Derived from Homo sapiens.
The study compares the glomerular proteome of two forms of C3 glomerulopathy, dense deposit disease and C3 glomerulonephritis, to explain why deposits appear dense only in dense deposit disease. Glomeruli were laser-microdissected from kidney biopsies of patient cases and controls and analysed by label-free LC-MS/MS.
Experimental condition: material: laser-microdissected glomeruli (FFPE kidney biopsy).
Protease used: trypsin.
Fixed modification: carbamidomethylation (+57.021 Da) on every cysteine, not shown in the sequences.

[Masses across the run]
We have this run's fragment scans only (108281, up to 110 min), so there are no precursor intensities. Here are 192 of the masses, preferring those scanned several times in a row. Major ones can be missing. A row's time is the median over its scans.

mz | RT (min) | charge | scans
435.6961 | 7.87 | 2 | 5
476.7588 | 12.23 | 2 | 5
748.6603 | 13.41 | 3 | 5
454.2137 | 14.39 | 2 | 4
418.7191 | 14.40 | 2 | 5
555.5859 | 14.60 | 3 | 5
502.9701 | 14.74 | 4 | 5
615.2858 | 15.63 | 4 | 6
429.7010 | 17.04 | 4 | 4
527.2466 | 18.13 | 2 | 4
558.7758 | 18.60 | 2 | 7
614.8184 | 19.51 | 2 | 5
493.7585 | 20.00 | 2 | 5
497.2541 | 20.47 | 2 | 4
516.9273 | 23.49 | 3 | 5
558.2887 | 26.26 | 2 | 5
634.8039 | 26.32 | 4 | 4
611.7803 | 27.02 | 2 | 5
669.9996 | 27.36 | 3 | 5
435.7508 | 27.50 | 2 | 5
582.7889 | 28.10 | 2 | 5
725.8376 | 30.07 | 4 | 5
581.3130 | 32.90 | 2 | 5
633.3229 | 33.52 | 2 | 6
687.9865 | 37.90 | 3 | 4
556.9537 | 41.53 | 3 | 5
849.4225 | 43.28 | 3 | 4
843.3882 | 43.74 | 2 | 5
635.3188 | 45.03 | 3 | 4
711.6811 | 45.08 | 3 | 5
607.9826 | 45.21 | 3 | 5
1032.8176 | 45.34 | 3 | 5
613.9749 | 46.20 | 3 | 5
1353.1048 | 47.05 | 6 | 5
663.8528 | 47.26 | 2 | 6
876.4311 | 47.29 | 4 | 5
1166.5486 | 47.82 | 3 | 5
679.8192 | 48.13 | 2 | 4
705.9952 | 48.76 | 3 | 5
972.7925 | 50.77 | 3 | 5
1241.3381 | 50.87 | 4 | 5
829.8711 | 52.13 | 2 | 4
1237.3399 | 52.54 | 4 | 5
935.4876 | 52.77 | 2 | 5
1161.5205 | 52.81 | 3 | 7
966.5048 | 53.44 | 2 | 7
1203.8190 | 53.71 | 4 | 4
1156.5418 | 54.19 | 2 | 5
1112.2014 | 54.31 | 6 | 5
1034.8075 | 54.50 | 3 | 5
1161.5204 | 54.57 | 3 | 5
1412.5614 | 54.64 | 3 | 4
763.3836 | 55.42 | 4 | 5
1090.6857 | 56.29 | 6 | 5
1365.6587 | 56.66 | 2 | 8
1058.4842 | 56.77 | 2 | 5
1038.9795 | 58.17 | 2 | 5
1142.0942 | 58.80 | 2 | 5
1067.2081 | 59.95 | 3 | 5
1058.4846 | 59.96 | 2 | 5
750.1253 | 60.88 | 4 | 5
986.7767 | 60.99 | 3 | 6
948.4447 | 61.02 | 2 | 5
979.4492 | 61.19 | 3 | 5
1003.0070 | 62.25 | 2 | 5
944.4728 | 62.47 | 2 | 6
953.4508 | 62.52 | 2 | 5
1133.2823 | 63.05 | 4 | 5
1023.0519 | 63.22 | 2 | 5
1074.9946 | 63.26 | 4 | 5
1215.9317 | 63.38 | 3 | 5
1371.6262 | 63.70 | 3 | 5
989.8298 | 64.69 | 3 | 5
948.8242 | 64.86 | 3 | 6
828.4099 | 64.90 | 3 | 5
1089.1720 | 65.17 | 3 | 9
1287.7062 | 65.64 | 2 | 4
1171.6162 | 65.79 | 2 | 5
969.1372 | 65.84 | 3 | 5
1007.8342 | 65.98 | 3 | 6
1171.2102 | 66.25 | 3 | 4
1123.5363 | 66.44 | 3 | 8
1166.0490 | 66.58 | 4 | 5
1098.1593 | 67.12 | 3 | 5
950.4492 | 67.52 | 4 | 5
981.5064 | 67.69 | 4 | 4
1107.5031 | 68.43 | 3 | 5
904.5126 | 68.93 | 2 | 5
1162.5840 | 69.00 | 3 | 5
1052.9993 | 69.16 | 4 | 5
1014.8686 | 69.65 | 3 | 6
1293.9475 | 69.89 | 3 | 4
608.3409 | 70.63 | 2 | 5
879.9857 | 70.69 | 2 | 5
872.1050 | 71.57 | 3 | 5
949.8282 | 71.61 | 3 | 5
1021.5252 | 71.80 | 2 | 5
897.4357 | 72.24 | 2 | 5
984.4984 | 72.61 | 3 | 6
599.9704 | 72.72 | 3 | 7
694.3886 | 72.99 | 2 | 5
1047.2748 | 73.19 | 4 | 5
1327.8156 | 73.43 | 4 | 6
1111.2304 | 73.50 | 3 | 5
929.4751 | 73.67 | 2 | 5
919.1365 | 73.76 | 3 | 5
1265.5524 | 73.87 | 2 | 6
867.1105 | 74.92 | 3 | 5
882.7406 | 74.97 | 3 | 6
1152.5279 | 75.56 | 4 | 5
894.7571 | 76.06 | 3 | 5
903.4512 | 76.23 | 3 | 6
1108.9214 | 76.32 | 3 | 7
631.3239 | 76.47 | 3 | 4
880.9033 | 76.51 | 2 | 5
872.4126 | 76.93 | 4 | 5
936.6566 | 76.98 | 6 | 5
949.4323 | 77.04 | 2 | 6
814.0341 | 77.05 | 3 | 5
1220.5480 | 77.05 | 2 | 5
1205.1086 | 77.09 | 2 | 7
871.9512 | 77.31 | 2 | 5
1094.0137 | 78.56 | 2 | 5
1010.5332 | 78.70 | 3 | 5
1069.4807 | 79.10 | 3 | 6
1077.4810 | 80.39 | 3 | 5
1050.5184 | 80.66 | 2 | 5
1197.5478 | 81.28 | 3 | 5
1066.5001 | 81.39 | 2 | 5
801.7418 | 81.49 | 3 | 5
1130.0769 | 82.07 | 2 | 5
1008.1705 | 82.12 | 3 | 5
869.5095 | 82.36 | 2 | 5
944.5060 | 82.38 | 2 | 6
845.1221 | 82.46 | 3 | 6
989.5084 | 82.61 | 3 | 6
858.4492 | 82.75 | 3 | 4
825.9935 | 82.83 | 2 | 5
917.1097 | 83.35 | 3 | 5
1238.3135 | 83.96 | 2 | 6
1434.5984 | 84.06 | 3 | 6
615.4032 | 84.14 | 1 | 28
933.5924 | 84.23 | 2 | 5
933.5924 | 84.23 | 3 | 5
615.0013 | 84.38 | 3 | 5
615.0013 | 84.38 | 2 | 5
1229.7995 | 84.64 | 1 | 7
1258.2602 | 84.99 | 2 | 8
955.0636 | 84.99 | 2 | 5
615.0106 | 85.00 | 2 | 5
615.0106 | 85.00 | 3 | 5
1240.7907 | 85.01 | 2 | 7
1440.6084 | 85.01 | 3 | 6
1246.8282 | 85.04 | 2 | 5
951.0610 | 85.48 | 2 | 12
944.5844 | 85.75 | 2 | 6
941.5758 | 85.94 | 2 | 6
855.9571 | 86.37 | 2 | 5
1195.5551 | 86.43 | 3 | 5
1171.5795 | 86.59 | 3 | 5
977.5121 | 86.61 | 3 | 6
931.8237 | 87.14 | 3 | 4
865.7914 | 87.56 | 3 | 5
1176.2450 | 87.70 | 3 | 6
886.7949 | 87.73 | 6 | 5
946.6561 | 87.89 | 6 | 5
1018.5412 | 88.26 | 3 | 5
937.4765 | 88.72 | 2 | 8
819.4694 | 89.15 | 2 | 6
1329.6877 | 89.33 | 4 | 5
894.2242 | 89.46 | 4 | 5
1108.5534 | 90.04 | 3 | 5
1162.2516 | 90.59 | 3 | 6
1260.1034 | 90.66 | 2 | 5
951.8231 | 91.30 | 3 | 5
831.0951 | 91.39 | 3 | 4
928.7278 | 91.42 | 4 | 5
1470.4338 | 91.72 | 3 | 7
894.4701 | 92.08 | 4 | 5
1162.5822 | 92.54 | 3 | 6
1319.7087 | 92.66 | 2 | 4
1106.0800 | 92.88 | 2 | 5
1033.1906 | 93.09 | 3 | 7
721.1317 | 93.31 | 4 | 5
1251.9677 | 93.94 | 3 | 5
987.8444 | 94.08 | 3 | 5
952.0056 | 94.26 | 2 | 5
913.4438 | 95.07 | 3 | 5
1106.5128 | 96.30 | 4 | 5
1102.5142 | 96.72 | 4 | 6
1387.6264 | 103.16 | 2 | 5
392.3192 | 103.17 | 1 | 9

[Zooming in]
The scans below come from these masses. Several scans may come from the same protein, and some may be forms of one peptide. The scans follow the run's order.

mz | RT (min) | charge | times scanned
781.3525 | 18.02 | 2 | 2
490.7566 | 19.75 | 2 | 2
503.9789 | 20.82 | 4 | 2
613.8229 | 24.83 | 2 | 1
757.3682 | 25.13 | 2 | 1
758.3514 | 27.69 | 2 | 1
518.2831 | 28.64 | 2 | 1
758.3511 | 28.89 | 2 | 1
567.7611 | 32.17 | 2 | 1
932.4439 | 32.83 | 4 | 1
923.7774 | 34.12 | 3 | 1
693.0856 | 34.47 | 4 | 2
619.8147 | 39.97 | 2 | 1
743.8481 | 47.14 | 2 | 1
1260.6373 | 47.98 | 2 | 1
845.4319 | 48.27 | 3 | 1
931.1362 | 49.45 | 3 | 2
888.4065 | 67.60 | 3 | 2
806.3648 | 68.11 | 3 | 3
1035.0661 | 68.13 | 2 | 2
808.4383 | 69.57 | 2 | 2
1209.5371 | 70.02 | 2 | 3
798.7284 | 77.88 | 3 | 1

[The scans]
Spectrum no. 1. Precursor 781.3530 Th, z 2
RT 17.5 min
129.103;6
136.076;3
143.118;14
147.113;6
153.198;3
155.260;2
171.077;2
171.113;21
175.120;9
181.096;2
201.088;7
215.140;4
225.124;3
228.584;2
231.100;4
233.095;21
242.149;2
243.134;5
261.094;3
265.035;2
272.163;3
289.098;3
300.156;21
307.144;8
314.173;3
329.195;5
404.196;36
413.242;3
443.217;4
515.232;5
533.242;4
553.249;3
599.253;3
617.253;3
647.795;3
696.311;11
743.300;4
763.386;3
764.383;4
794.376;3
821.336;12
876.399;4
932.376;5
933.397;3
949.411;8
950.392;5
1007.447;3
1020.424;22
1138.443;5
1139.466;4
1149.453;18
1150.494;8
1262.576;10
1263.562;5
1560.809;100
Ranking:
1) VAQ[Deamidated]LEAQCQEPCK [confident]
Matched peaks: y1-H2O 129.10; a2 143.12; y1 147.11; b2 171.11; AQ[Deamidated] internal 201.09; Q[Deamidated]L-CO internal 215.14; Q[Deamidated]L internal 243.13; a3 272.16; QC internal 289.10; b3 300.16; y2 307.14; AQ[Deamidated]L internal 314.17; y3 404.20; b4 413.24; AQ[Deamidated]LE internal 443.22; y4-H2O 515.23; y4 533.24; y11^2+ 696.31; y6 821.34; y8 1020.42; y9 1149.45

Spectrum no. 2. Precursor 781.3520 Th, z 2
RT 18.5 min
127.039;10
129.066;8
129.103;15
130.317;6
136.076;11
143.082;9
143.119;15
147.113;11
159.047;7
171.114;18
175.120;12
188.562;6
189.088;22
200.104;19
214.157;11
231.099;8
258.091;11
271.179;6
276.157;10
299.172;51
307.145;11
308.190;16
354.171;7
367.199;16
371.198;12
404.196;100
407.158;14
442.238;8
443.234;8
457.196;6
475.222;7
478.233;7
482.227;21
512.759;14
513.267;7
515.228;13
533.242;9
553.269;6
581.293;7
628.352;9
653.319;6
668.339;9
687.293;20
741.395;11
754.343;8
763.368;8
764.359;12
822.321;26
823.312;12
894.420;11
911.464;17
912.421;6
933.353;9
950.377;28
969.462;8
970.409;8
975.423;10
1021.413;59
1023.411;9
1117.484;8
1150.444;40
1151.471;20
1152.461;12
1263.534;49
The same precursor as scan 1. A modification may sit on another residue here, which would move the fragments between the two sites. The peaks in common include that scan's b2, y1, y2, y3 and y4.
Ranking:
1) VAQLEAQCQ[Deamidated]EPCK [confident]
Matched peaks: y1-H2O 129.10; a2 143.12; y1 147.11; b2 171.11; AQ internal 200.10; PC internal 258.09; a3 271.18; b3 299.17; y2 307.15; y3 404.20; y4-H2O 515.23; y4 533.24; y11-H2O^2+ 687.29; y6 822.32; y7-NH3 933.35; y7 950.38; y8 1021.41; y9 1150.44; y10 1263.53

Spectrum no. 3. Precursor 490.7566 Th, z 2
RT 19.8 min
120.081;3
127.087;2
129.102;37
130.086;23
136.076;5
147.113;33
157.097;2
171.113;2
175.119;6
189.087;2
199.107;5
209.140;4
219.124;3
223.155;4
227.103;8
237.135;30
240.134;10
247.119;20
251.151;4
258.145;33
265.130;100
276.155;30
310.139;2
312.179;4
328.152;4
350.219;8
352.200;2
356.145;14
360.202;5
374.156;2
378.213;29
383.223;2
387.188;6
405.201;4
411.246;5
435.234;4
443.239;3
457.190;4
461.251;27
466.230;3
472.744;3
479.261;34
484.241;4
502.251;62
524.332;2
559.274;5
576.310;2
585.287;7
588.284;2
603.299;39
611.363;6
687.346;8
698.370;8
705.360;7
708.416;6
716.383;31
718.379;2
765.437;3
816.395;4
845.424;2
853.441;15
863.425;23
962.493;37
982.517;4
Ranking:
1) KYNGLEEK [fairly confident]
Matched peaks: y1-H2O 129.10; y1-NH3 130.09; immonium Y 136.08; y1 147.11; y2-H2O 258.15; y2 276.16; a3 378.21; y3-H2O 387.19; y3 405.20; b5 576.31; b6-H2O 687.35; b6 705.36; b7-H2O 816.40

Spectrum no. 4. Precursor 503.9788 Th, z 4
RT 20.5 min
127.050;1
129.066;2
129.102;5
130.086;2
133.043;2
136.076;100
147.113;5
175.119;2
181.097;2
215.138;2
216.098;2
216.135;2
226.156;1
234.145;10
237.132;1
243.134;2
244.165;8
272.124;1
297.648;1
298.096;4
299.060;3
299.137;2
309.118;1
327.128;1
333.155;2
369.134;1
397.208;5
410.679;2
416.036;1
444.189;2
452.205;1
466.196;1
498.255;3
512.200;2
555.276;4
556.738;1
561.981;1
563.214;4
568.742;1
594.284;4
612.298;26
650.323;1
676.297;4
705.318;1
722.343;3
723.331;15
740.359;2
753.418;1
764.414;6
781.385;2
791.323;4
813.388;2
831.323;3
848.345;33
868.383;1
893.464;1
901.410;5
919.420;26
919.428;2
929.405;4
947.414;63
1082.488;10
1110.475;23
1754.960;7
Ranking:
1) CHAGHLN[Deamidated]GVYYQGGTYSK [confident]
Matched peaks: AG internal 129.07; y1-H2O 129.10; y1-NH3 130.09; a1 133.04; immonium Y 136.08; y1 147.11; GGT internal 216.10; y2-H2O 216.14; y2 234.15; N[Deamidated]GV internal 272.12; y6-H2O^2+ 297.65; b2 298.10; b3 369.13; y3 397.21; y4 498.26; y5 555.28; b5 563.21; y6-H2O 594.28; y6 612.30; b6 676.30; y7-H2O 722.34; y7-NH3 723.33; y7 740.36; b7 791.32; b8-NH3 831.32; b8 848.35; a9 919.42; b9-H2O 929.41; b9 947.41; a10 1082.49; b10 1110.48

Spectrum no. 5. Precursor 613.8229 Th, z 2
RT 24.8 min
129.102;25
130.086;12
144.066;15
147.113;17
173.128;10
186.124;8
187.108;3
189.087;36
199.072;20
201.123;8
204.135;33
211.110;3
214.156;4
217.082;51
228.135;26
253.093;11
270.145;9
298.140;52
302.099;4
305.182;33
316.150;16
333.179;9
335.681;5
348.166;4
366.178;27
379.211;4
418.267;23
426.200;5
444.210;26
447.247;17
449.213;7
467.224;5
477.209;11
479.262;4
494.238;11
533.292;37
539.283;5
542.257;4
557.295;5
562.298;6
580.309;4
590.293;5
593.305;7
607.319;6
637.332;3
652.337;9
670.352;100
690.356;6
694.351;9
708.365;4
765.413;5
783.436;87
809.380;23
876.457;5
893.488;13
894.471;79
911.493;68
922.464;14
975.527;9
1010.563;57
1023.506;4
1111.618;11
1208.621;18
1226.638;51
Ranking:
1) DTVQIHDITGK [confident]
Matched peaks: y1-H2O 129.10; y1-NH3 130.09; y1 147.11; TV-CO internal 173.13; y2-H2O 186.12; y2-NH3 187.11; a2 189.09; b2-H2O 199.07; TV internal 201.12; y2 204.14; b2 217.08; VQ internal 228.14; HD internal 253.09; b3-H2O 298.14; y3 305.18; b3 316.15; y6^2+ 335.68; IHD internal 366.18; QIH internal 379.21; y4 418.27; b4-H2O 426.20; b4 444.21; y8-H2O^2+ 447.25; HDIT internal 467.22; IHDI internal 479.26; QIHD internal 494.24; y5 533.29; b5-H2O 539.28; b5 557.30; y6-H2O 652.34; y6 670.35; b6 694.35; y7 783.44; b7 809.38; y8-H2O 893.49; y8-NH3 894.47; y8 911.49; b8 922.46; y9 1010.56; b9 1023.51; y10 1111.62; parent 1226.64

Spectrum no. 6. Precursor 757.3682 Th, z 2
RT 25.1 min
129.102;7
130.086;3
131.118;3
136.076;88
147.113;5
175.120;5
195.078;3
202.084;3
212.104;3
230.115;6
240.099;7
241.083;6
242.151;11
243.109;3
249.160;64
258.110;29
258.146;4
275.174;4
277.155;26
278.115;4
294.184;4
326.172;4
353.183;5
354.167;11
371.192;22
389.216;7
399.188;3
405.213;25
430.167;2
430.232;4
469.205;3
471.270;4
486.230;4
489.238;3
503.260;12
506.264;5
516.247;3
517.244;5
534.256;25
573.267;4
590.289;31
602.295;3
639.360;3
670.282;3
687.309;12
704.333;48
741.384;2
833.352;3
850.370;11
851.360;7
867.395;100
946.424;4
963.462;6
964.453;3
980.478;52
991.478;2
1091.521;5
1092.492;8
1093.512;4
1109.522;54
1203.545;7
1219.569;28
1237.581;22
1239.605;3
Ranking:
1) YLQEIYNSNNQK [confident]
Matched peaks: y1-H2O 129.10; y1-NH3 130.09; immonium Y 136.08; y1 147.11; NS internal 202.08; QE-CO internal 230.12; QE-H2O internal 240.10; LQ internal 242.15; NQ internal 243.11; a2 249.16; QE internal 258.11; y2-NH3 258.15; y2 275.17; b2 277.16; YN internal 278.12; LQE-H2O internal 353.18; LQE internal 371.19; y3 389.22; b3 405.21; NSNN internal 430.17; y4-NH3 486.23; y4 503.26; a4 506.26; b4-H2O 516.25; b4 534.26; y5-NH3 573.27; y5 590.29; y6-NH3 687.31; y6 704.33; y7-NH3 850.37; y7 867.40; y8-NH3 963.46; y8 980.48; y9-H2O 1091.52; y9-NH3 1092.49; y9 1109.52; y10-H2O 1219.57; y10 1237.58

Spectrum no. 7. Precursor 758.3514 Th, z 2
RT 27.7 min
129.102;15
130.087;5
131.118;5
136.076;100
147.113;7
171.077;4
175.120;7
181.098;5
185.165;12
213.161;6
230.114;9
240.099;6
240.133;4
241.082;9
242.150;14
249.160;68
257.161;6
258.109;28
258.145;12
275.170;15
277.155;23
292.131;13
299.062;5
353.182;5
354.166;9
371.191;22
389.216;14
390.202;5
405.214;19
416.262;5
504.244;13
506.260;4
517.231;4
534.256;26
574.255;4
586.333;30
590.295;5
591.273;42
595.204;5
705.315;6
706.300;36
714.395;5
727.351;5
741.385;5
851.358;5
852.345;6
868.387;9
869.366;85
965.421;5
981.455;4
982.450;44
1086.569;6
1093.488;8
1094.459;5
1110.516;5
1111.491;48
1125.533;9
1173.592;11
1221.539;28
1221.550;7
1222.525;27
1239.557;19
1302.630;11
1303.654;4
Relative to scan 6, the neutral mass is about 1.97 Da heavier. Recurring here: scan 6's b2, b3, b4, y1 and y2. Moved by the same mass: scan 6's y6 to 706.30, y7 to 869.37, y8 to 982.45, y9 to 1111.49, y10 to 1239.56.
Ranking:
1) YLQEIYN[Deamidated]SNN[Deamidated]QK [tentative]
2) YLQEIYN[Deamidated]SN[Deamidated]NQK [tentative]
The site of the modification is ambiguous.
Matched peaks under the best match: y1-H2O 129.10; y1-NH3 130.09; immonium Y 136.08; y1 147.11; QE-CO internal 230.11; QE-H2O internal 240.10; LQ internal 242.15; a2 249.16; y2-H2O 257.16; QE internal 258.11; y2-NH3 258.15; y2 275.17; b2 277.16; LQE-H2O internal 353.18; LQE internal 371.19; y3 390.20; b3 405.21; y4 504.24; a4 506.26; b4-NH3 517.23; b4 534.26; y5 591.27; y6 706.30; y7-H2O 851.36; y7-NH3 852.35; y7 869.37; y8-NH3 965.42; y8 982.45; y9-H2O 1093.49; y9-NH3 1094.46; y9 1111.49; y10-H2O 1221.54; y10-NH3 1222.53; y10 1239.56

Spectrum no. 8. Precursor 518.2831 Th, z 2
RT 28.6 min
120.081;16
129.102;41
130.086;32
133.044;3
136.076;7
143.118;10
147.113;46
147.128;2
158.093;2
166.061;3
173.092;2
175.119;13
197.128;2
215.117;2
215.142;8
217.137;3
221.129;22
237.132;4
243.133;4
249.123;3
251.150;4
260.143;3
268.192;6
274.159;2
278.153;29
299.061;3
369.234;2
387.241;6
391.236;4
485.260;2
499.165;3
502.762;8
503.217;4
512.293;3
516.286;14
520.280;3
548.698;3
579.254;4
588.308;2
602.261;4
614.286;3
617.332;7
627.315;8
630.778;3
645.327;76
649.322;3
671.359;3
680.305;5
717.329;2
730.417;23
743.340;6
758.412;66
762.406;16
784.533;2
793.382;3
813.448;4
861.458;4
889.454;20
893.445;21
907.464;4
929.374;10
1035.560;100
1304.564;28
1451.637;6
Ranking:
1) K[Methyl]MLEEIMK [fairly confident]
Matched peaks: y1-H2O 129.10; y1-NH3 130.09; y1 147.11; LE internal 243.13; y2-H2O 260.14; b2 274.16; y2 278.15; b3-H2O 369.23; b3 387.24; y3 391.24; LEEI internal 485.26; MLEE internal 503.22; b4 516.29; y4 520.28; a5 617.33; b5-H2O 627.32; b5 645.33; y5 649.32; a6 730.42; b6 758.41; y6 762.41; a7 861.46; b7 889.45; y7 893.45; parent 1035.56

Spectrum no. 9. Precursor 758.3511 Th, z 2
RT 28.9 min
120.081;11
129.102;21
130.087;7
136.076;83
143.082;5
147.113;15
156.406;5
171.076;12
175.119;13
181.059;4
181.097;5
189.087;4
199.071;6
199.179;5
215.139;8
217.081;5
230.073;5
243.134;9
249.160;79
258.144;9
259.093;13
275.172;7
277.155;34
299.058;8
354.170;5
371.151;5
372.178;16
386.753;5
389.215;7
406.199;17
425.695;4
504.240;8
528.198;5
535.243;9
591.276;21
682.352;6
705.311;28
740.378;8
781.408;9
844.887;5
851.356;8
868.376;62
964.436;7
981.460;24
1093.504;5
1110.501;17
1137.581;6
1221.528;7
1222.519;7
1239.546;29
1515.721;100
Against scan 6, the neutral mass is about 1.97 Da heavier. The peaks in common include that scan's b2, y1, y2 and y3. Shifted by that mass: that scan's y10 to 1239.55.
Ranking:
1) YLQ[Deamidated]EIYNSN[Deamidated]NQK [fairly confident]
2) YLQ[Deamidated]EIYNSNN[Deamidated]QK [doubtful]
The site of the modification is ambiguous.
Matched peaks under the best match: y1-H2O 129.10; y1-NH3 130.09; immonium Y 136.08; y1 147.11; LQ[Deamidated]-CO internal 215.14; LQ[Deamidated] internal 243.13; a2 249.16; y2-NH3 258.14; Q[Deamidated]E internal 259.09; y2 275.17; b2 277.16; LQ[Deamidated]E internal 372.18; y3 389.22; b3 406.20; y7-H2O^2+ 425.70; y4 504.24; b4 535.24; y5 591.28; y6 705.31; y7-NH3 851.36; y7 868.38; y8-NH3 964.44; y8 981.46; y9 1110.50; y10-H2O 1221.53; y10-NH3 1222.52; y10 1239.55

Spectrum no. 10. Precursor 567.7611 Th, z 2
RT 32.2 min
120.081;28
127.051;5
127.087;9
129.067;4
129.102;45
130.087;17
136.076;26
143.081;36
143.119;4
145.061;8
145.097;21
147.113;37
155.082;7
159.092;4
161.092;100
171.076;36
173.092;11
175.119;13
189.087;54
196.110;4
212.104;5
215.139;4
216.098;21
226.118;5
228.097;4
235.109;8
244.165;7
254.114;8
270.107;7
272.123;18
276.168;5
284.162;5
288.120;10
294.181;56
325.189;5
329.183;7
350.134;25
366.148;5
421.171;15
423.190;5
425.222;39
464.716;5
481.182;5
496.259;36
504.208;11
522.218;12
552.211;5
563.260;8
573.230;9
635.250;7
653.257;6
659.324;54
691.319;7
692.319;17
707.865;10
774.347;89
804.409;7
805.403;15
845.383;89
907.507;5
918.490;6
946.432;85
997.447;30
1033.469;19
Ranking:
1) TSTADYAMFK [confident]
Matched peaks: immonium F 120.08; y1-H2O 129.10; y1-NH3 130.09; immonium Y 136.08; TA-CO internal 145.10; y1 147.11; TA-H2O internal 155.08; a2 161.09; b2-H2O 171.08; TA internal 173.09; b2 189.09; YA internal 235.11; TAD-H2O internal 270.11; b3-H2O 272.12; y2-H2O 276.17; TAD internal 288.12; y2 294.18; ADY internal 350.13; YAM internal 366.15; ADYA internal 421.17; y3 425.22; y8-H2O^2+ 464.72; y4 496.26; y5 659.32; y6 774.35; y7 845.38; y8 946.43; y9 1033.47

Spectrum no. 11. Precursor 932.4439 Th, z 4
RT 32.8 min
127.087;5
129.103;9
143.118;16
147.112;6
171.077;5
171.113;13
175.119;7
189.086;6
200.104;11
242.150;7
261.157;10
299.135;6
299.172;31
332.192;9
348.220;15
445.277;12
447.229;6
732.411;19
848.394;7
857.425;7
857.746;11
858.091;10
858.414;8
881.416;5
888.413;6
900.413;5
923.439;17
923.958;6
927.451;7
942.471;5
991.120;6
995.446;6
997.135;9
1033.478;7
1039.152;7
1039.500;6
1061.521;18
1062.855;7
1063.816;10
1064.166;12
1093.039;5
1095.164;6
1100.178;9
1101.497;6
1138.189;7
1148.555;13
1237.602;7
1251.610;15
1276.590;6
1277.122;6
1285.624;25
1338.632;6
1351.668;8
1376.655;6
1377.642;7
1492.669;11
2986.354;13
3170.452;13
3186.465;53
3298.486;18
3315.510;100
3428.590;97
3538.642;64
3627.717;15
Ranking: no peptide assigned

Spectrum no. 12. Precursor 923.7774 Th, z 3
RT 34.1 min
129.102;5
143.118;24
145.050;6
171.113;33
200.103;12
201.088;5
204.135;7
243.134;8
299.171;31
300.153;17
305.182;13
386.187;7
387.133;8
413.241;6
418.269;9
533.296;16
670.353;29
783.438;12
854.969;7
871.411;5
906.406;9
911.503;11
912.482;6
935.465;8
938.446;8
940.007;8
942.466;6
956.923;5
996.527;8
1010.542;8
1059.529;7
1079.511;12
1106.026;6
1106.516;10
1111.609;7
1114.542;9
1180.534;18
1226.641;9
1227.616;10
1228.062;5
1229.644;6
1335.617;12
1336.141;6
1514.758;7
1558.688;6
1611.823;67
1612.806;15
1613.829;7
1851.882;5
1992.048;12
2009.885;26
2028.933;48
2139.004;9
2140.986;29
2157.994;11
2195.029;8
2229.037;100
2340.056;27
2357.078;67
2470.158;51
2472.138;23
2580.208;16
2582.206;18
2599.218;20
Compared with scan 1, the neutral mass is about 1207.62 Da heavier. The peaks in common include scan 1's b2, b3 and b4. Shifted by that mass: scan 1's y2 to 1514.76 (y13 here), y3 to 1611.82 (y14 here), y6 to 2028.93 (y17 here), y9 to 2357.08 (y20 here).
Ranking:
1) VAQ[Deamidated]LEAQCQEPCKDTVQIHDITGK [tentative]
2) VAQLEAQCQ[Deamidated]EPCKDTVQIHDITGK [doubtful]
3) VAQLEAQ[Deamidated]CQEPCKDTVQIHDITGK [doubtful]
The site of the modification is ambiguous.
Matched peaks under the best match: y1-H2O 129.10; a2 143.12; b2 171.11; AQ internal 200.10; AQ[Deamidated] internal 201.09; y2 204.14; Q[Deamidated]L internal 243.13; b3 300.15; y3 305.18; PCK internal 386.19; EPC internal 387.13; b4 413.24; y4 418.27; y5 533.30; y6 670.35; y7 783.44; y8 911.50; y19-NH3^2+ 1106.03; y10 1111.61; y19^2+ 1114.54; y11 1226.64; y23^2+ 1335.62; y13 1514.76; y14 1611.82; y16-NH3 1851.88; y17 2028.93; y18-H2O 2139.00; y20-NH3 2340.06; y20 2357.08; y21 2470.16; y22-NH3 2582.21; y22 2599.22

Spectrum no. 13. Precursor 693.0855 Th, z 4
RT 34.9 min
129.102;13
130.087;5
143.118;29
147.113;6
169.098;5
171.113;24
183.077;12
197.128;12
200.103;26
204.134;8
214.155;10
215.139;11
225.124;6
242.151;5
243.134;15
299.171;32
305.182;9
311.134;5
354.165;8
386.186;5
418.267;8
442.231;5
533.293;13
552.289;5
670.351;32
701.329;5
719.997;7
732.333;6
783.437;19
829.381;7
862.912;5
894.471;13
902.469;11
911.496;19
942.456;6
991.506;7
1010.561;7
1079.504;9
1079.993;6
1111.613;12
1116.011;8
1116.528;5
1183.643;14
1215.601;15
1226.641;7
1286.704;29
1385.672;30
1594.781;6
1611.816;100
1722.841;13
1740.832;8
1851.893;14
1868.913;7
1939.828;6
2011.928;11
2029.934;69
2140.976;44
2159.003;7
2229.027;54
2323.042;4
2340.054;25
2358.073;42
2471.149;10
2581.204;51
Against scan 1, this peptide measures about 1207.62 Da heavier. The peaks in common include that scan's b2 and y1. Moved by the same mass: that scan's y3 to 1611.82 (y14 here).
Ranking:
1) VAQLEAQ[Deamidated]CQEPCKDTVQIHDITGK [leaning]
2) VAQLEAQCQ[Deamidated]EPCKDTVQIHDITGK [doubtful]
The site of the modification is ambiguous.
Matched peaks under the best match: y1-H2O 129.10; y1-NH3 130.09; a2 143.12; y1 147.11; b2 171.11; IT-H2O internal 197.13; AQ internal 200.10; y2 204.13; QL-CO internal 214.16; IT internal 215.14; LE-H2O internal 225.12; QL internal 242.15; LE internal 243.13; b3 299.17; y3 305.18; PCK internal 386.19; y4 418.27; AQLE internal 442.23; y5 533.29; y6 670.35; PCKDTV internal 701.33; y18^3+ 720.00; y7 783.44; y8-NH3 894.47; y8 911.50; y9 1010.56; y18^2+ 1079.50; y10 1111.61; y11 1226.64; y14-NH3 1594.78; y14 1611.82; y15-H2O 1722.84; y16-NH3 1851.89; y16 1868.91; y17-NH3 2011.93; y18-NH3 2140.98; y19 2229.03; y20-H2O 2340.05; y20 2358.07; y21 2471.15; y22-H2O 2581.20

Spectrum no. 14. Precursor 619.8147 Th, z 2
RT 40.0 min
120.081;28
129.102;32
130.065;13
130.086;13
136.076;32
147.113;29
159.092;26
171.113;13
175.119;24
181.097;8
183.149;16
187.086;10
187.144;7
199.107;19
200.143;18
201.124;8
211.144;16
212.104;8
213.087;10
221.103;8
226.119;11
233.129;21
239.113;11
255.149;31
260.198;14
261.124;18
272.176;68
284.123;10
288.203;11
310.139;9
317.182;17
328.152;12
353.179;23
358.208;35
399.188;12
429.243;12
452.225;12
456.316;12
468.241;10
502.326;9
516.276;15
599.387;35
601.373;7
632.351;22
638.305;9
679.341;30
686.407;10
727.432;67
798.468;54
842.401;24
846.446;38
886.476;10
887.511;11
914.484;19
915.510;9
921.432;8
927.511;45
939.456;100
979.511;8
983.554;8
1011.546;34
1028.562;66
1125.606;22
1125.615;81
Ranking:
1) WLPYYSAPNK [confident]
Matched peaks: y1-H2O 129.10; y1-NH3 130.09; immonium Y 136.08; y1 147.11; immonium W 159.09; a2 272.18; y3 358.21; y4 429.24; y5 516.28; y6 679.34; y7 842.40; y8 939.46

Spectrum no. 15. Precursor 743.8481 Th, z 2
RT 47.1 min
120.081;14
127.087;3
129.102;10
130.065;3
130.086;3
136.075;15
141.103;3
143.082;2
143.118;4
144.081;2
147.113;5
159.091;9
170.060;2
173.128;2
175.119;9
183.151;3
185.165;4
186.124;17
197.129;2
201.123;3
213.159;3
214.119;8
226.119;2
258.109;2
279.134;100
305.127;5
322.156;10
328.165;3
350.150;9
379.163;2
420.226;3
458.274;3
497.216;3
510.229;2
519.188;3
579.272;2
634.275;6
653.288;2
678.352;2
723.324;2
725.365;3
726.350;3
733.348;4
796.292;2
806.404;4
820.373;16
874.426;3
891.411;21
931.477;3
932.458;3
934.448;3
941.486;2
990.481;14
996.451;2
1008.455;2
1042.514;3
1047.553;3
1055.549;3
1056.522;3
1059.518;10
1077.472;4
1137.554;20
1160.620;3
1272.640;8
Ranking:
1) WYFVASVGQCNR [confident]
Matched peaks: immonium F 120.08; immonium Y 136.08; immonium W 159.09; y1 175.12; a2 322.16; b2 350.15; b3 497.22; y5 634.28; y6 733.35; y7 820.37; y8 891.41; y9 990.48; y10 1137.55

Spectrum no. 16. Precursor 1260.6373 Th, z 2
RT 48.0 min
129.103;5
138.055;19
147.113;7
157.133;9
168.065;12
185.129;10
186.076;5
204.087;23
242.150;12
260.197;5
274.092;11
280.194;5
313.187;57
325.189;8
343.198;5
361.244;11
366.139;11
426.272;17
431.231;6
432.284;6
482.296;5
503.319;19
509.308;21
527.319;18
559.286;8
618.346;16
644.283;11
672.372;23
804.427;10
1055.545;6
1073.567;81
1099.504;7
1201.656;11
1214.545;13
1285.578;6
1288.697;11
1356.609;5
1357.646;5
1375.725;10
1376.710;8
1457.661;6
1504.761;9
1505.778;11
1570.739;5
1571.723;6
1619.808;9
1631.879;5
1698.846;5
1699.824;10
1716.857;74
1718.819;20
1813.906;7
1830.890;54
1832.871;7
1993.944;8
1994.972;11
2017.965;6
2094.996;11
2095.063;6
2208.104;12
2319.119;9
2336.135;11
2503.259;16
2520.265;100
Ranking:
1) AIQLTYNPDESSKPNMIDAATLK [confident]
Matched peaks: y1-H2O 129.10; y1 147.11; a2 157.13; b2 185.13; IQ internal 242.15; y2 260.20; b3 313.19; QLT-H2O internal 325.19; QLT internal 343.20; y3 361.24; b4 426.27; y4 432.28; y5 503.32; b5-H2O 509.31; b5 527.32; y6 618.35; b6-H2O 672.37; b7 804.43; y10-H2O 1055.55; y10 1073.57; y11 1201.66; y12 1288.70; y13 1375.73; y14 1504.76; y15 1619.81; y16-H2O 1698.85; y16-NH3 1699.82; y16 1716.86; y17 1830.89; y18 1993.94; b18 2017.97; y19 2095.00; y20 2208.10; y21-NH3 2319.12; y21 2336.14; parent 2520.27

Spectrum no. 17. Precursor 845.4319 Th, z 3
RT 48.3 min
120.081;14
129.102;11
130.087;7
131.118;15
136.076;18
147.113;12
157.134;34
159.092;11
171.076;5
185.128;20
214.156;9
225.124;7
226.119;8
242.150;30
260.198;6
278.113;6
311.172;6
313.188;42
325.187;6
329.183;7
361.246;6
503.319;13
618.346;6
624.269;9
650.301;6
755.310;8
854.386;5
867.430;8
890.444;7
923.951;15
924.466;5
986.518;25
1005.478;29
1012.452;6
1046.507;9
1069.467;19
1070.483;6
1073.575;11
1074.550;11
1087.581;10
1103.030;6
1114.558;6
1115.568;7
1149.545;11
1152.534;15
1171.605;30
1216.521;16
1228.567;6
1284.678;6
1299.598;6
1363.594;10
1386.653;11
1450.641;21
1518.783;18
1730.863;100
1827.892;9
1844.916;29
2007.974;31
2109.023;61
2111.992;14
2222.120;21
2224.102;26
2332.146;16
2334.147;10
Compared with scan 16, this peptide measures about 14.01 Da heavier. Shared peaks include that scan's b2, b3, y1, y2, y3, y5, y6 and y10. Shifted by that mass: that scan's y14 to 1518.78, y16 to 1730.86, y17 to 1844.92, y18 to 2007.97, y19 to 2109.02.
Ranking:
1) AIQLTYNPDESSK[Methyl]PNMIDAATLK [tentative]
2) AIQLTYNPDE[Methyl]SSKPNMIDAATLK [doubtful]
The site of the modification is ambiguous.
Matched peaks under the best match: y1-H2O 129.10; y1-NH3 130.09; immonium Y 136.08; y1 147.11; a2 157.13; b2 185.13; IQ-CO internal 214.16; IQ internal 242.15; y2 260.20; YN internal 278.11; b3 313.19; y3 361.25; y5 503.32; y6 618.35; y19-NH3^2+ 1046.51; y10 1073.58; y20-NH3^2+ 1103.03; y14 1518.78; y16 1730.86; y17-NH3 1827.89; y17 1844.92; y18 2007.97; y19 2109.02; y20 2222.12; y21-H2O 2332.15

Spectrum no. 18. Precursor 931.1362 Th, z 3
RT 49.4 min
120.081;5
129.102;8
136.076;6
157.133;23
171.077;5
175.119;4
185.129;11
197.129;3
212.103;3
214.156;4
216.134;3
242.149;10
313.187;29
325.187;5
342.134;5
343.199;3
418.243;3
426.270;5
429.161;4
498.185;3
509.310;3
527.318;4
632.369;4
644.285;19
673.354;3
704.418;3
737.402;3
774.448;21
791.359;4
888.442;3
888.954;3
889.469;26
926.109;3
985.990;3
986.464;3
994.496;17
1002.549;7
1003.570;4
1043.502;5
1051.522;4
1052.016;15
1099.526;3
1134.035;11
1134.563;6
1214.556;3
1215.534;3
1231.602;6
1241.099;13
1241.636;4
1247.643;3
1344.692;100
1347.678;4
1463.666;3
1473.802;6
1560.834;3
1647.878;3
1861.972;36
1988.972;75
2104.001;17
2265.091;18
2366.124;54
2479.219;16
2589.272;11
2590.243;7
Relative to scan 16, this peptide measures about 271.13 Da heavier. The peaks in common include that scan's b2, b3, b4 and b5. Shifted by that mass: that scan's y1 to 418.24 (y3 here), y3 to 632.37 (y5 here), y5 to 774.45 (y7 here), y6 to 889.47 (y8 here), y10 to 1344.69 (y12 here).
Ranking:
1) AIQLTYNPDESSKPNMIDAATLK[Formyl]SR [tentative]
2) AIQLTYNPDESSKPNMIDAATLKS[Formyl]R [doubtful]
The site of the modification is ambiguous.
Matched peaks under the best match: immonium Y 136.08; a2 157.13; y1 175.12; b2 185.13; NP internal 212.10; IQ-CO internal 214.16; SK internal 216.13; IQ internal 242.15; b3 313.19; y6-H2O^2+ 343.20; y3 418.24; b4 426.27; PDES internal 429.16; b5-H2O 509.31; b5 527.32; y5 632.37; PDESSK internal 644.29; b6-NH3 673.35; y7 774.45; y16^2+ 888.44; y8 889.47; y18-NH3^2+ 985.99; y18^2+ 994.50; y9 1002.55; y19^2+ 1051.52; b11-H2O 1214.56; b11-NH3 1215.53; y22-NH3^2+ 1231.60; y11 1247.64; y12 1344.69; y20 2265.09; y21 2366.12; y22 2479.22; y23-H2O 2589.27; y23-NH3 2590.24

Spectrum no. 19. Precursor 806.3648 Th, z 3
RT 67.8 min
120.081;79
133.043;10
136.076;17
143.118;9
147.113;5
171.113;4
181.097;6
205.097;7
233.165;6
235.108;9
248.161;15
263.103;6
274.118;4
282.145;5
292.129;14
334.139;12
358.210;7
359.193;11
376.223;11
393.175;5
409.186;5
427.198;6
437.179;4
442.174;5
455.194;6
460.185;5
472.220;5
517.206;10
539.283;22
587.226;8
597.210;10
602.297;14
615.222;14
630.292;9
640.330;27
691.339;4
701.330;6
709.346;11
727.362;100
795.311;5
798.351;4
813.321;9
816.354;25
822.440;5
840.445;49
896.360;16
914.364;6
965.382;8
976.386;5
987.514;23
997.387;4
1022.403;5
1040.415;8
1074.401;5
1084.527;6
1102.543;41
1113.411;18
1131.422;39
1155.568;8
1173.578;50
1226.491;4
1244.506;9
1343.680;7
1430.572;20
Ranking:
1) FGSYCPTTCGIADFLSTYQTK [confident]
Matched peaks: immonium F 120.08; immonium C(cam) 133.04; immonium Y 136.08; GI-CO internal 143.12; y1 147.11; GI internal 171.11; b2 205.10; DF-CO internal 235.11; y2 248.16; DF internal 263.10; b3-H2O 274.12; b3 292.13; ADF internal 334.14; y3-H2O 358.21; y3-NH3 359.19; y3 376.22; TYQ internal 393.18; a4 427.20; b4-H2O 437.18; b4 455.19; CPTT internal 460.19; PTTCG internal 517.21; y4 539.28; a5 587.23; b5-H2O 597.21; b5 615.22; PTTCGI internal 630.29; y5 640.33; y6-H2O 709.35; y6 727.36; b7-H2O 795.31; b7 813.32; y7-H2O 822.44; y7 840.45; b8-H2O 896.36; b8 914.36; y8 987.51; b9 1074.40; y9-H2O 1084.53; y9 1102.54; b10-H2O 1113.41; b10 1131.42; y10-H2O 1155.57; y10 1173.58; b11-H2O 1226.49; b11 1244.51; y12 1343.68; b13 1430.57

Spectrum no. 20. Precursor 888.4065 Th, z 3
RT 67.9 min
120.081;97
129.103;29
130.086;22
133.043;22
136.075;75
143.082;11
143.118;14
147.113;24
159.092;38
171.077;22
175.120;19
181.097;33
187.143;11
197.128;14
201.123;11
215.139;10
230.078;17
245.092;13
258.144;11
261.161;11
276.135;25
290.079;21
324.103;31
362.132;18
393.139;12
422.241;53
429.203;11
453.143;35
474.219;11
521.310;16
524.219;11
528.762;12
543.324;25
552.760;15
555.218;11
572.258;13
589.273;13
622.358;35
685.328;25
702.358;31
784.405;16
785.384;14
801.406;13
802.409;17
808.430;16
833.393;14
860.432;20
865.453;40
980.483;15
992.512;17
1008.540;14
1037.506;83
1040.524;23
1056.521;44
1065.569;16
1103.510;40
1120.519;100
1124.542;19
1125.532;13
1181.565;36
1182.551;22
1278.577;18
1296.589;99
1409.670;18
Ranking: no peptide assigned

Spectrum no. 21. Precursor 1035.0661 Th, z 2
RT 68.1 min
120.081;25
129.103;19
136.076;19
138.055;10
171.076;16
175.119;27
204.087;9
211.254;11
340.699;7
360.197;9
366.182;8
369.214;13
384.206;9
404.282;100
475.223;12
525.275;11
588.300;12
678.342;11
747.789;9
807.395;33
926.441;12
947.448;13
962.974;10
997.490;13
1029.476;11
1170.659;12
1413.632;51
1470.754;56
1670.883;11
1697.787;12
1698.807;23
Ranking:
1) ILTATVDNAN[Deamidated]ILLQIDNAR [tentative]
2) ILTATVDNANILLQ[Deamidated]IDNAR [doubtful]
The site of the modification is ambiguous.
Matched peaks under the best match: y1 175.12; y3 360.20; y4 475.22; y5 588.30; b10-NH3 997.49; y10 1170.66; y13 1470.75; y15 1670.88

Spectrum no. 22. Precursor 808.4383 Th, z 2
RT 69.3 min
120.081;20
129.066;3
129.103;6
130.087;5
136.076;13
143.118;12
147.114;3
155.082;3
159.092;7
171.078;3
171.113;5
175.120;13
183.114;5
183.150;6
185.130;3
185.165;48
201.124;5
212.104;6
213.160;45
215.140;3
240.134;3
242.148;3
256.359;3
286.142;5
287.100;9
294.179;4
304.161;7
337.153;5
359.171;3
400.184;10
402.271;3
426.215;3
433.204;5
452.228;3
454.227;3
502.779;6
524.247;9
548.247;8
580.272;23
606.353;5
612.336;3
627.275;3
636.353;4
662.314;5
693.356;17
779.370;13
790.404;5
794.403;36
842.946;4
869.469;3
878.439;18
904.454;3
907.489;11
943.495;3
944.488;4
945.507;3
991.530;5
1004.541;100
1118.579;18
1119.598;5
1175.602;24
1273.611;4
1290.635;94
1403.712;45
Ranking:
1) LVIN[Deamidated]GNPITIFQ[Deamidated]ER [confident]
Matched peaks: immonium F 120.08; y1 175.12; a2 185.17; NP internal 212.10; b2 213.16; IT internal 215.14; IN[Deamidated]G internal 286.14; N[Deamidated]GN internal 287.10; y2 304.16; IN[Deamidated]GN internal 400.18; y3 433.20; y8^2+ 502.78; y4 580.27; b6 612.34; y5 693.36; y6 794.40; y7 907.49; y8 1004.54; y9 1118.58; y10 1175.60; y11-NH3 1273.61; y11 1290.64; y12 1403.71

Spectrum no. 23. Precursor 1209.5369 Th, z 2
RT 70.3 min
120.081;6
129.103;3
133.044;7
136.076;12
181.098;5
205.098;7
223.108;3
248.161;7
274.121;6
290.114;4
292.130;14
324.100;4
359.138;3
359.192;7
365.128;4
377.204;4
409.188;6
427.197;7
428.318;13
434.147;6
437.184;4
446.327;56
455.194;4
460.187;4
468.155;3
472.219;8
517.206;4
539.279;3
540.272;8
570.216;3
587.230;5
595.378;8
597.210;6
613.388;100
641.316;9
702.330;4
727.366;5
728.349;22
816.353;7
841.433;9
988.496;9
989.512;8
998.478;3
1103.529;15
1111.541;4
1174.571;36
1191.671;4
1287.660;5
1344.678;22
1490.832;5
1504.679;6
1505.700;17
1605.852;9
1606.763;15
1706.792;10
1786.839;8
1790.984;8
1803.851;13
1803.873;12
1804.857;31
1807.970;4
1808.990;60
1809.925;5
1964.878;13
Against scan 19, this peptide measures about 0.99 Da heavier. The peaks in common include that scan's b2, b3, b4 and y2. Shifted by that mass: that scan's y3 to 377.20, y4 to 540.27, y5 to 641.32, y6 to 728.35, y7 to 841.43.
Ranking:
1) FGSYCPTTCGIADFLSTYQ[Deamidated]TK [confident]
Matched peaks: immonium F 120.08; y1-H2O 129.10; immonium C(cam) 133.04; immonium Y 136.08; b2 205.10; y2 248.16; b3-H2O 274.12; b3 292.13; CPT internal 359.14; y3-H2O 359.19; y3 377.20; a4 427.20; b4-H2O 437.18; b4 455.19; CPTT internal 460.19; GSYC internal 468.16; PTTCG internal 517.21; y4 540.27; b5-H2O 597.21; y5 641.32; y6 728.35; y7 841.43; y8 988.50; y9 1103.53; y10 1174.57; y11 1287.66; y12 1344.68; y15 1706.79; y16-NH3 1786.84; y16 1803.85

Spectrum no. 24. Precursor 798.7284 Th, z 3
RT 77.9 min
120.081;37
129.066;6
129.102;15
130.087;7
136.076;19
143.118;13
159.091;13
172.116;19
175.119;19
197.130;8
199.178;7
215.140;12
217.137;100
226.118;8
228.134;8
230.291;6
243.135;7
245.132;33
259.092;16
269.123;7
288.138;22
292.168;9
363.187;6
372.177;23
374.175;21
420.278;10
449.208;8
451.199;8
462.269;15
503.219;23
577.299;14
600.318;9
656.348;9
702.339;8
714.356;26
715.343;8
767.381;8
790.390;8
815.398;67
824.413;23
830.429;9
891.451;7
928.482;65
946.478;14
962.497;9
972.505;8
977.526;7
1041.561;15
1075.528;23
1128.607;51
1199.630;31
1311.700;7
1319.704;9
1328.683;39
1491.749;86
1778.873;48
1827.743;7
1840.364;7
Ranking:
1) MLEEIMK[Formyl]YEASILTHDSSIR [fairly confident]
Matched peaks: immonium Y 136.08; y1 175.12; LT-H2O internal 197.13; LT internal 215.14; a2 217.14; LE internal 243.14; b2 245.13; EE internal 259.09; MK[Formyl] internal 288.14; LEE internal 372.18; b3 374.18; MK[Formyl]Y internal 451.20; y4 462.27; b4 503.22; y5 577.30; y11^2+ 600.32; y6 714.36; b13^2+ 790.39; y7 815.40; y14^2+ 824.41; y8 928.48; y16^2+ 946.48; y9 1041.56; y18^2+ 1075.53; y10 1128.61; y11 1199.63; y12 1328.68; y13 1491.75; y15 1778.87

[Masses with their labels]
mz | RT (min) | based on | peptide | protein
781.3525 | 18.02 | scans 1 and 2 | VAQ[Deamidated]LEAQCQEPCK | FGG
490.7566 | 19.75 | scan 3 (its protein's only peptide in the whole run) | KYNGLEEK | ARID4B (rests on one peptide)
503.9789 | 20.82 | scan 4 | CHAGHLN[Deamidated]GVYYQGGTYSK | FGG
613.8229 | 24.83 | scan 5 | DTVQIHDITGK | FGG
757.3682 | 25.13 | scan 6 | YLQEIYNSNNQK | FGG
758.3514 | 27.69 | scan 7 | YLQEIYN[Deamidated]SNN[Deamidated]QK (site uncertain) | FGG
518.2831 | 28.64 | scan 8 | K[Methyl]MLEEIMK | FGG
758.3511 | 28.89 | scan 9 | YLQ[Deamidated]EIYNSN[Deamidated]NQK (site uncertain) | FGG
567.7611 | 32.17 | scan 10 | TSTADYAMFK | FGG
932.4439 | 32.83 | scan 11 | not assigned | -
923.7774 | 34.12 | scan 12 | VAQ[Deamidated]LEAQCQEPCKDTVQIHDITGK (site uncertain) | FGG
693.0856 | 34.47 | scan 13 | VAQLEAQ[Deamidated]CQEPCKDTVQIHDITGK (site uncertain) | FGG
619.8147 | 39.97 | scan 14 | WLPYYSAPNK | PAPLN
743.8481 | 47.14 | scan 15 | WYFVASVGQCNR | PAPLN
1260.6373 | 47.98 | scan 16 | AIQLTYNPDESSKPNMIDAATLK | FGG
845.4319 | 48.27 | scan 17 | AIQLTYNPDESSK[Methyl]PNMIDAATLK (uncertain) | FGG, if the peptide is right
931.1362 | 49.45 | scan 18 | AIQLTYNPDESSKPNMIDAATLK[Formyl]SR (site uncertain) | FGG
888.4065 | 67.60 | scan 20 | not assigned | -
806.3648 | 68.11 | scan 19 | FGSYCPTTCGIADFLSTYQTK | FGG
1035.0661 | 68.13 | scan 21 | ILTATVDNAN[Deamidated]ILLQIDNAR (only a guess) | KRT17 (or a close relative), a contaminant, if the peptide is right
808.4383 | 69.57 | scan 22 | LVIN[Deamidated]GNPITIFQ[Deamidated]ER | GAPDH
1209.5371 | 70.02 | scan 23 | FGSYCPTTCGIADFLSTYQ[Deamidated]TK | FGG
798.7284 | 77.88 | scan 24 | MLEEIMK[Formyl]YEASILTHDSSIR | FGG

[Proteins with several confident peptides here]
- Scans 1, 2, 4, 5, 6, 7, 8, 9, 10, 12, 13, 16, 18, 19, 23 and 24: 11 peptides of Fibrinogen gamma chain (FGG, P02679). These scans cover residues 41-61, 89-146, 154-177, 283-292 and 365-382 of its 453 residues. Scan 17 may belong here too.
- Scans 14 and 15: 2 peptides of Papilin (PAPLN, O95428). These scans cover residues 106-115 and 770-781 of its 1278 residues.